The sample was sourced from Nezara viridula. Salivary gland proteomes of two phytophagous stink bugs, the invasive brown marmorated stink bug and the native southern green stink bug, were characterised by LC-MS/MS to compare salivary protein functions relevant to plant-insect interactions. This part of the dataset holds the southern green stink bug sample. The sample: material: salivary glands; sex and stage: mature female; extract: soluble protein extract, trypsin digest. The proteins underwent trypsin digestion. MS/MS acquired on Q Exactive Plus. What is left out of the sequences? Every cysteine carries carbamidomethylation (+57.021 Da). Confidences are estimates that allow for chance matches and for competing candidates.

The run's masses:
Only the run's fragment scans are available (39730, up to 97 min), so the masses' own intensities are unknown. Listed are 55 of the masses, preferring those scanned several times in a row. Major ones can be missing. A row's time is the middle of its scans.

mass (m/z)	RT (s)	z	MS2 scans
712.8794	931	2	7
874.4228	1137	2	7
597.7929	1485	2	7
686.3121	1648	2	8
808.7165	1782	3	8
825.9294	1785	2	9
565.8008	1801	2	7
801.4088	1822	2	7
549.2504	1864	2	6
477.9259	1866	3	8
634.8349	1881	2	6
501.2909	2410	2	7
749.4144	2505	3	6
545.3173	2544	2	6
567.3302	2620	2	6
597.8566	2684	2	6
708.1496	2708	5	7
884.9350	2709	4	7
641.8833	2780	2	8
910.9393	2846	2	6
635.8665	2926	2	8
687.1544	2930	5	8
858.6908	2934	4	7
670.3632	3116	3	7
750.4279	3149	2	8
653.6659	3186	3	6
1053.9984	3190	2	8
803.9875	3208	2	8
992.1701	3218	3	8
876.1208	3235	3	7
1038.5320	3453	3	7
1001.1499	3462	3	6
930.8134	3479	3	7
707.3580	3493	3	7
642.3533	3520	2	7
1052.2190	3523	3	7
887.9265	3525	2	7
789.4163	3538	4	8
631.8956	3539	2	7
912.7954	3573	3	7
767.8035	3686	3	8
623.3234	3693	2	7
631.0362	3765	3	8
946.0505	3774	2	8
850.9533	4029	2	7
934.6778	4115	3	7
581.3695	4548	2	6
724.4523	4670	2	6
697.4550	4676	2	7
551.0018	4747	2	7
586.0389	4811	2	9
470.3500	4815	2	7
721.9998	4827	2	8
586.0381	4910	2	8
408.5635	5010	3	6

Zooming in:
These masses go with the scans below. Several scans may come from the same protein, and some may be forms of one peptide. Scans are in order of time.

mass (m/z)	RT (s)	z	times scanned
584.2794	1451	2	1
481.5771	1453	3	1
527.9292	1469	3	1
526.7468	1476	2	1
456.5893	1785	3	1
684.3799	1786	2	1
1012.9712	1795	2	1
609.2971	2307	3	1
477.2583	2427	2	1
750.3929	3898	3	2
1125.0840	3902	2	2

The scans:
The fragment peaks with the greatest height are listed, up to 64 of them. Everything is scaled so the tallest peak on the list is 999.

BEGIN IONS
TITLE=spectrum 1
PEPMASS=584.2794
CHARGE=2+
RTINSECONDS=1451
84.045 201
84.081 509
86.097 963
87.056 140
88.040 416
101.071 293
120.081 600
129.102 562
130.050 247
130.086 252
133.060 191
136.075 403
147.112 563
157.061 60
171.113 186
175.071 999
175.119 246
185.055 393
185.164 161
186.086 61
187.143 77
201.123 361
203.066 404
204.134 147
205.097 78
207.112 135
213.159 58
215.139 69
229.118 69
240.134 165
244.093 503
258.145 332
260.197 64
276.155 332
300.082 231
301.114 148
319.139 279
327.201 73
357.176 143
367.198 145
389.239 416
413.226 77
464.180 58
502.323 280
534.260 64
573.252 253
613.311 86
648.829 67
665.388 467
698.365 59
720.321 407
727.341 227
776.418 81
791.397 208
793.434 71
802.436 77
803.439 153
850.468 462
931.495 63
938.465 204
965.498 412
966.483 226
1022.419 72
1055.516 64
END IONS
Candidate: DSDGQYLLEK, probability 99%
Protein: 6-phosphogluconate dehydrogenase, decarboxylating (NEZAVI_LOCUS5388, A0A9P0ECU4)
Labelled peaks: 147.112 -> y1, 276.155 -> y2, 389.239 -> y3, 502.323 -> y4, 665.388 -> y5, 850.468 -> y7, 965.498 -> y8, 203.066 -> b2, 129.102 -> y1-H2O, 130.086 -> y1-NH3, 258.145 -> y2-H2O, 776.418 -> y6-NH3, 185.055 -> b2-H2O, 300.082 -> b3-H2O, 88.040 -> a1, 175.071 -> a2, 186.086 -> GQ internal, 301.114 -> DGQ internal, 464.180 -> DGQY internal, 84.045 -> E-H2O immonium, 84.081 -> K-NH3 immonium, 86.097 -> L/I immonium, 101.071 -> Q immonium, 136.075 -> Y immonium

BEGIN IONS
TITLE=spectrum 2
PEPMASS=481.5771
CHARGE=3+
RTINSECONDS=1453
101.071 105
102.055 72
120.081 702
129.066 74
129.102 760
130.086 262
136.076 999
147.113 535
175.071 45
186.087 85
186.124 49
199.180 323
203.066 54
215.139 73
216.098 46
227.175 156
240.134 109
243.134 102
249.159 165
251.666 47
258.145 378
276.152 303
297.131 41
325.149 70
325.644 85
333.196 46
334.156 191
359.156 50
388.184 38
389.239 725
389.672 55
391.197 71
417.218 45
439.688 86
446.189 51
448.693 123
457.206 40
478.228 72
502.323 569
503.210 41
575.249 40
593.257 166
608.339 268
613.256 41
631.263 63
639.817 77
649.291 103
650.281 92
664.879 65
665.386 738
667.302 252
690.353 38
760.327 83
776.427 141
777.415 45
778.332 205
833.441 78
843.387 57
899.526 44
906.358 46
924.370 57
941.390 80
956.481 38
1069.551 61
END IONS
Against scan 1, this peptide measures about 275.17 Da heavier. Recurring here: scan 1's y1, y2, y3, y4 and y5. Shifted by that mass: scan 1's b2 to 478.228 (b4 here).
Candidate: FKDSDGQYLLEK, probability 99%
Protein: 6-phosphogluconate dehydrogenase, decarboxylating (NEZAVI_LOCUS5388, A0A9P0ECU4)
Labelled peaks: 147.113 -> y1, 276.152 -> y2, 389.239 -> y3, 502.323 -> y4, 251.666 -> y4^2, 665.386 -> y5, 333.196 -> y5^2, 391.197 -> b3, 478.228 -> b4, 593.257 -> b5, 297.131 -> b5^2, 650.281 -> b6, 325.644 -> b6^2, 778.332 -> b7, 389.672 -> b7^2, 129.102 -> y1-H2O, 130.086 -> y1-NH3, 258.145 -> y2-H2O, 833.441 -> y7-NH3, 639.817 -> y11-NH3^2, 575.249 -> b5-H2O, 760.327 -> b7-H2O, 924.370 -> b8-NH3, 175.071 -> DS-CO internal, 186.087 -> GQ internal, 199.180 -> LL-CO internal, 203.066 -> DS internal, 215.139 -> LE-CO internal, 227.175 -> LL internal, 243.134 -> LE internal, 446.189 -> KDSD internal, 101.071 -> Q immonium, 102.055 -> E immonium, 120.081 -> F immonium, 136.076 -> Y immonium

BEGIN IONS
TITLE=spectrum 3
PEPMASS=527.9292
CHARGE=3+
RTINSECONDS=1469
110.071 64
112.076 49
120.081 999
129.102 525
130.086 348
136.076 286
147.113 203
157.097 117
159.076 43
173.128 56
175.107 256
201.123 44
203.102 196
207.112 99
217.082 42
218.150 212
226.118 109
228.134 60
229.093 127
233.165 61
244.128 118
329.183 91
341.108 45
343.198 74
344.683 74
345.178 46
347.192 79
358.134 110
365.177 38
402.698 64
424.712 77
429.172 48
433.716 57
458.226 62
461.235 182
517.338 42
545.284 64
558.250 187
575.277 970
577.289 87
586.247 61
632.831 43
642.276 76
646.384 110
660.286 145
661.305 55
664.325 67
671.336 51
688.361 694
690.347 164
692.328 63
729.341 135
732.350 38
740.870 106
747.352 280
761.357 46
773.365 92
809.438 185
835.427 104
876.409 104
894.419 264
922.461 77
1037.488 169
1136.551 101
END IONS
Candidate: TTDKVDSFLNNEAK, probability 99%
Protein: 6-phosphogluconate dehydrogenase, decarboxylating (NEZAVI_LOCUS5388, A0A9P0ECU4)
Labelled peaks: 147.113 -> y1, 218.150 -> y2, 347.192 -> y3, 461.235 -> y4, 575.277 -> y5, 688.361 -> y6, 344.683 -> y6^2, 835.427 -> y7, 922.461 -> y8, 1037.488 -> y9, 1136.551 -> y10, 632.831 -> y11^2, 690.347 -> y12^2, 740.870 -> y13^2, 203.102 -> b2, 747.352 -> b7, 894.419 -> b8, 129.102 -> y1-H2O, 130.086 -> y1-NH3, 201.123 -> y2-NH3, 329.183 -> y3-H2O, 558.250 -> y5-NH3, 671.336 -> y6-NH3, 732.350 -> y13-NH3^2, 729.341 -> b7-H2O, 365.177 -> b7-H2O^2, 876.409 -> b8-H2O, 175.107 -> a2, 217.082 -> TD internal, 228.134 -> LN internal, 229.093 -> NN internal, 244.128 -> DK internal, 343.198 -> DKV internal, 345.178 -> TDK internal, 358.134 -> NNE internal, 429.172 -> NNEA internal, 458.226 -> DKVD internal, 120.081 -> F immonium

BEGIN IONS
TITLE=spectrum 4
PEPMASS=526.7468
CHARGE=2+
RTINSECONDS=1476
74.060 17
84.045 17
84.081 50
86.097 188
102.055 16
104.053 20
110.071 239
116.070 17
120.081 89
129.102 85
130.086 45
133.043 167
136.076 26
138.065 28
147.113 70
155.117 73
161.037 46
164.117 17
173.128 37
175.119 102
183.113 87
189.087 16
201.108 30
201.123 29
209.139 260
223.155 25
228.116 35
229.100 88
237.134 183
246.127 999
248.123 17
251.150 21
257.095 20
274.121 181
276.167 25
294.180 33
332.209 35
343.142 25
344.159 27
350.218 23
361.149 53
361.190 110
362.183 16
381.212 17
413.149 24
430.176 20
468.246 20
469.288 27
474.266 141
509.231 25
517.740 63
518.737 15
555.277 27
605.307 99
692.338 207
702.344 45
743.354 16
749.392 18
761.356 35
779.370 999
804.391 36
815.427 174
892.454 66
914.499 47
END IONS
Candidate: CLSSMIGER, probability 99%
Protein: 6-phosphogluconate dehydrogenase, decarboxylating (NEZAVI_LOCUS5388, A0A9P0ECU4)
Labelled peaks: 175.119 -> y1, 474.266 -> y4, 605.307 -> y5, 692.338 -> y6, 779.370 -> y7, 892.454 -> y8, 274.121 -> b2, 361.149 -> b3, 344.159 -> y3-NH3, 761.356 -> y7-H2O, 343.142 -> b3-H2O, 430.176 -> b4-H2O, 133.043 -> a1, 246.127 -> a2, 517.740 -> parent-H2O^2, 173.128 -> LS-CO internal, 183.113 -> LS-H2O internal, 201.123 -> LS internal, 84.045 -> E-H2O immonium, 86.097 -> L/I immonium, 102.055 -> E immonium, 104.053 -> M immonium

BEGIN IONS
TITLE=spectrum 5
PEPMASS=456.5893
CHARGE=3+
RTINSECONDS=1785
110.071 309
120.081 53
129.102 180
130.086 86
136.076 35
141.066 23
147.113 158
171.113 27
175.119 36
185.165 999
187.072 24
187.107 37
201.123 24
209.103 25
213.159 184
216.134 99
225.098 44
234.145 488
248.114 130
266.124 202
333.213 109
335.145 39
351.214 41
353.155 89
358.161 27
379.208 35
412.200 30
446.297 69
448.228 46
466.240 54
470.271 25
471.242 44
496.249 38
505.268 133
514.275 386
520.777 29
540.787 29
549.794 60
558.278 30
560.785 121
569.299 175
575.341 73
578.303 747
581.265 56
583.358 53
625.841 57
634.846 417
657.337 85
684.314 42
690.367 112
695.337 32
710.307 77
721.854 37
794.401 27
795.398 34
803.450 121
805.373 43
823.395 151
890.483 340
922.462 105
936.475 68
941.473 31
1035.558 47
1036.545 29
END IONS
Candidate: VIGAHSIDELVSK, probability 99%
Protein: 6-phosphogluconate dehydrogenase, decarboxylating (NEZAVI_LOCUS5388, A0A9P0ECU4)
Labelled peaks: 147.113 -> y1, 234.145 -> y2, 333.213 -> y3, 446.297 -> y4, 575.341 -> y5, 690.367 -> y6, 803.450 -> y7, 890.483 -> y8, 514.275 -> y9^2, 549.794 -> y10^2, 578.303 -> y11^2, 634.846 -> y12^2, 213.159 -> b2, 922.462 -> b9, 129.102 -> y1-H2O, 130.086 -> y1-NH3, 216.134 -> y2-H2O, 505.268 -> y9-H2O^2, 540.787 -> y10-H2O^2, 569.299 -> y11-H2O^2, 625.841 -> y12-H2O^2, 185.165 -> a2, 171.113 -> IG internal, 187.107 -> VS internal, 201.123 -> SI internal, 209.103 -> AH internal, 225.098 -> HS internal, 266.124 -> GAH internal, 353.155 -> GAHS internal, 358.161 -> IDE internal, 379.208 -> IGAH internal, 471.242 -> IDEL internal, 110.071 -> H immonium

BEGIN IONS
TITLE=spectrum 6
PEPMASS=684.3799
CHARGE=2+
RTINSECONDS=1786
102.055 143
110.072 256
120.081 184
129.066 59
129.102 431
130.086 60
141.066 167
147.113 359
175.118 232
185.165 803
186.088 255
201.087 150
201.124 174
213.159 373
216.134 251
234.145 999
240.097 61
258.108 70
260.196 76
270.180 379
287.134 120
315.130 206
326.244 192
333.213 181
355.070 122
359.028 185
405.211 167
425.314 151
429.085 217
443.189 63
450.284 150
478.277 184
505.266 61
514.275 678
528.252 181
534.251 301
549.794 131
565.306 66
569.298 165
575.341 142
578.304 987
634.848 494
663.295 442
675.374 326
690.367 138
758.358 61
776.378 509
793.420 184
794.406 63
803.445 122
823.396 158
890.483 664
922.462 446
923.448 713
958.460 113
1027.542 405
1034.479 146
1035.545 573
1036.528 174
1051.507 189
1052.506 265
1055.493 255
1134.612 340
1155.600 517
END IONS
The same neutral mass as scan 5, at another charge and at about the same time. Recurring here: that scan's y5, y6, y7, y8, y9^2, y10^2, y11^2 and y12^2.
Candidate: VIGAHSIDELVSK, probability 99%
Protein: 6-phosphogluconate dehydrogenase, decarboxylating (NEZAVI_LOCUS5388, A0A9P0ECU4)
Labelled peaks: 147.113 -> y1, 234.145 -> y2, 333.213 -> y3, 575.341 -> y5, 690.367 -> y6, 803.445 -> y7, 890.483 -> y8, 1027.542 -> y9, 514.275 -> y9^2, 549.794 -> y10^2, 1155.600 -> y11, 578.304 -> y11^2, 634.848 -> y12^2, 213.159 -> b2, 270.180 -> b3, 478.277 -> b5, 565.306 -> b6, 793.420 -> b8, 922.462 -> b9, 1035.545 -> b10, 1134.612 -> b11, 129.102 -> y1-H2O, 130.086 -> y1-NH3, 216.134 -> y2-H2O, 505.266 -> y9-H2O^2, 569.298 -> y11-H2O^2, 185.165 -> a2, 450.284 -> a5, 675.374 -> parent-H2O^2, 129.066 -> GA internal, 201.124 -> SI internal, 102.055 -> E immonium, 110.072 -> H immonium
Another precursor seems to contribute: GGAEQFLEETER, charge 2, m/z 683.32; its peaks: 175.118 -> y1, 186.088 -> b3, 315.130 -> b4, 405.211 -> y3, 443.189 -> b5, 534.251 -> y4, 663.295 -> y5, 776.378 -> y6, 923.448 -> y7, 1051.507 -> y8

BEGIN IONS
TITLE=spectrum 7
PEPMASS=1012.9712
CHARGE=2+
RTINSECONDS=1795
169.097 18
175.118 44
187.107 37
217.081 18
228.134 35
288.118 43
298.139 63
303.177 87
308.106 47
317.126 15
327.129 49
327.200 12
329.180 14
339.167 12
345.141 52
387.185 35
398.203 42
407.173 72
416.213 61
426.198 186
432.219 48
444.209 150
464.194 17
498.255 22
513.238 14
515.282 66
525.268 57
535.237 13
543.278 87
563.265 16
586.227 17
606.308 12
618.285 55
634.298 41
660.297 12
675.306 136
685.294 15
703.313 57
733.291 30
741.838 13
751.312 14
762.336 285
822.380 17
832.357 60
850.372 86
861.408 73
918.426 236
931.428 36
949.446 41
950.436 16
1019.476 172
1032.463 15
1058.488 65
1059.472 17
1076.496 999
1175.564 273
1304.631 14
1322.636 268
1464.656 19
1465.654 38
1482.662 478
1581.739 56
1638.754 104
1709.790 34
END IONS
Candidate: VSEAGVCFVGTGVSGGEEGAR, probability 99%
Protein: 6-phosphogluconate dehydrogenase, decarboxylating (NEZAVI_LOCUS5388, A0A9P0ECU4)
Labelled peaks: 175.118 -> y1, 303.177 -> y3, 432.219 -> y4, 618.285 -> y6, 675.306 -> y7, 762.336 -> y8, 861.408 -> y9, 918.426 -> y10, 1019.476 -> y11, 1076.496 -> y12, 1175.564 -> y13, 1322.636 -> y14, 1482.662 -> y15, 741.838 -> y15^2, 1581.739 -> y16, 1638.754 -> y17, 1709.790 -> y18, 187.107 -> b2, 387.185 -> b4, 444.209 -> b5, 543.278 -> b6, 703.313 -> b7, 850.372 -> b8, 949.446 -> b9, 1058.488 -> y12-H2O, 1059.472 -> y12-NH3, 1304.631 -> y14-H2O, 169.097 -> b2-H2O, 298.139 -> b3-H2O, 426.198 -> b5-H2O, 525.268 -> b6-H2O, 685.294 -> b7-H2O, 832.357 -> b8-H2O, 931.428 -> b9-H2O, 416.213 -> a5, 515.282 -> a6, 822.380 -> a8, 217.081 -> SE internal, 228.134 -> AGV internal, 288.118 -> SEA internal, 308.106 -> CF internal, 317.126 -> GVC internal, 345.141 -> SEAG internal, 407.173 -> VCF internal, 464.194 -> GVCF internal

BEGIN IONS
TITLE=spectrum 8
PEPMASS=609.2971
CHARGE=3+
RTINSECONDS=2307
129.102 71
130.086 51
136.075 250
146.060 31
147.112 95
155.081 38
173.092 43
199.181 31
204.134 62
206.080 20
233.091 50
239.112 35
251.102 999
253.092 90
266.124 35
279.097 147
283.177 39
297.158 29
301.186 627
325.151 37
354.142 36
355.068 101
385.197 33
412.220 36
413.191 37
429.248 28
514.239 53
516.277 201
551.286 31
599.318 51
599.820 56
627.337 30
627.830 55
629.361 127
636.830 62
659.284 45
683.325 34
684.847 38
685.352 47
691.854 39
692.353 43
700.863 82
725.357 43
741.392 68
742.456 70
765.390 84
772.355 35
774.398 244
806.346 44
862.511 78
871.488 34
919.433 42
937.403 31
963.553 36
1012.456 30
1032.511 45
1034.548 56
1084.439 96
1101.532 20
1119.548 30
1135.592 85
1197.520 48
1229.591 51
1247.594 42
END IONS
Candidate: DYFGAHTYELLSQPGK, probability 99%
Protein: 6-phosphogluconate dehydrogenase, decarboxylating (NEZAVI_LOCUS5388, A0A9P0ECU4)
Labelled peaks: 147.112 -> y1, 204.134 -> y2, 301.186 -> y3, 429.248 -> y4, 516.277 -> y5, 629.361 -> y6, 871.488 -> y8, 1034.548 -> y9, 1135.592 -> y10, 636.830 -> y11^2, 700.863 -> y13^2, 774.398 -> y14^2, 279.097 -> b2, 1084.439 -> b9, 1197.520 -> b10, 129.102 -> y1-H2O, 130.086 -> y1-NH3, 283.177 -> y3-H2O, 412.220 -> y4-NH3, 627.830 -> y11-H2O^2, 691.854 -> y13-H2O^2, 692.353 -> y13-NH3^2, 765.390 -> y14-H2O^2, 251.102 -> a2, 155.081 -> PG internal, 239.112 -> HT internal, 266.124 -> GAH internal, 413.191 -> FGAH internal, 136.075 -> Y immonium

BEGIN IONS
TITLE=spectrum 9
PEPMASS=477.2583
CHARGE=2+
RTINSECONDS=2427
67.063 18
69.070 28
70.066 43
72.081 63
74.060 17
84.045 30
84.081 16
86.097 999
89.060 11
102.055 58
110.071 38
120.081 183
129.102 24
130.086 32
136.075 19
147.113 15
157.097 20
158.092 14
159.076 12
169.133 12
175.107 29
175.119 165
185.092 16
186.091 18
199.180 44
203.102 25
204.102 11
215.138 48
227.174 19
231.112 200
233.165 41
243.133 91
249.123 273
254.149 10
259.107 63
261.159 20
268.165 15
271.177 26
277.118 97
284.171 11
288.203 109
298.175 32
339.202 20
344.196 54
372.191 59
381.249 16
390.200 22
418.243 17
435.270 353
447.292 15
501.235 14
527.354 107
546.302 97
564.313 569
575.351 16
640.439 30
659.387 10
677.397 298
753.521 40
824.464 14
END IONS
Candidate: EFIEFIR, probability 99%
Protein: 6-phosphogluconate dehydrogenase, decarboxylating (NEZAVI_LOCUS5388, A0A9P0ECU4)
Labelled peaks: 175.119 -> y1, 288.203 -> y2, 435.270 -> y3, 564.313 -> y4, 677.397 -> y5, 339.202 -> y5^2, 824.464 -> y6, 277.118 -> b2, 390.200 -> b3, 158.092 -> y1-NH3, 271.177 -> y2-NH3, 418.243 -> y3-NH3, 546.302 -> y4-H2O, 659.387 -> y5-H2O, 259.107 -> b2-H2O, 372.191 -> b3-H2O, 501.235 -> b4-H2O, 102.055 -> a1, 249.123 -> a2, 215.138 -> IE-CO internal, 233.165 -> FI-CO internal, 243.133 -> IE internal, 261.159 -> FI internal, 84.045 -> E-H2O immonium, 86.097 -> L/I immonium, 120.081 -> F immonium

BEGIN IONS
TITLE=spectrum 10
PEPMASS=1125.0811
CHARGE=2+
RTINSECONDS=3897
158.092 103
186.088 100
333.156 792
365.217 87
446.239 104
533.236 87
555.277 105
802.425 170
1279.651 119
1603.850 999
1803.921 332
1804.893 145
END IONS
Candidate: NAFIAEPNLSNLLVSDWFAK, probability 90%
Protein: 6-phosphogluconate dehydrogenase, decarboxylating (NEZAVI_LOCUS5388, A0A9P0ECU4)
Labelled peaks: 365.217 -> y3, 1279.651 -> y11, 1603.850 -> y14, 802.425 -> y14^2, 1803.921 -> y16, 186.088 -> b2, 333.156 -> b3, 446.239 -> b4, 158.092 -> a2

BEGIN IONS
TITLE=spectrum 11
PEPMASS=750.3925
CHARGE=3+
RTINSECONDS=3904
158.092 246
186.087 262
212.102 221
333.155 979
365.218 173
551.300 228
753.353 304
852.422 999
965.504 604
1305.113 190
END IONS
Same neutral mass as scan 10, at another charge and at about the same time. Shared peaks include that scan's b2, b3 and y3.
Candidate: NAFIAEPNLSNLLVSDWFAK, probability 90%
Protein: 6-phosphogluconate dehydrogenase, decarboxylating (NEZAVI_LOCUS5388, A0A9P0ECU4)
Labelled peaks: 365.218 -> y3, 551.300 -> y4, 753.353 -> y6, 852.422 -> y7, 965.504 -> y8, 186.087 -> b2, 333.155 -> b3, 158.092 -> a2, 212.102 -> PN internal

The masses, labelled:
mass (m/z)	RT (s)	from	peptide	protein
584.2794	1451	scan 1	DSDGQYLLEK	6-phosphogluconate dehydrogenase, decarboxylating (A0A9P0ECU4)
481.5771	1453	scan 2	FKDSDGQYLLEK	6-phosphogluconate dehydrogenase, decarboxylating (A0A9P0ECU4)
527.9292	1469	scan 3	TTDKVDSFLNNEAK	6-phosphogluconate dehydrogenase, decarboxylating (A0A9P0ECU4)
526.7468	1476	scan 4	CLSSMIGER	6-phosphogluconate dehydrogenase, decarboxylating (A0A9P0ECU4)
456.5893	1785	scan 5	VIGAHSIDELVSK	6-phosphogluconate dehydrogenase, decarboxylating (A0A9P0ECU4)
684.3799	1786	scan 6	VIGAHSIDELVSK	6-phosphogluconate dehydrogenase, decarboxylating (A0A9P0ECU4)
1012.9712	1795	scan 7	VSEAGVCFVGTGVSGGEEGAR	6-phosphogluconate dehydrogenase, decarboxylating (A0A9P0ECU4)
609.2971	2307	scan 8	DYFGAHTYELLSQPGK	6-phosphogluconate dehydrogenase, decarboxylating (A0A9P0ECU4)
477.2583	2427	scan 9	EFIEFIR	6-phosphogluconate dehydrogenase, decarboxylating (A0A9P0ECU4)
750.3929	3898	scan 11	NAFIAEPNLSNLLVSDWFAK	6-phosphogluconate dehydrogenase, decarboxylating (A0A9P0ECU4)
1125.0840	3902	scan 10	NAFIAEPNLSNLLVSDWFAK	6-phosphogluconate dehydrogenase, decarboxylating (A0A9P0ECU4)

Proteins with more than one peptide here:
- Scans 1, 2, 3, 4, 5, 6, 7, 8, 9, 10 and 11: 9 peptides of 6-phosphogluconate dehydrogenase, decarboxylating (NEZAVI_LOCUS5388, A0A9P0ECU4). These scans cover residues 36-49, 53-65, 117-137, 242-253, 289-297, 318-324, 378-397 and 448-463 of its 483 residues.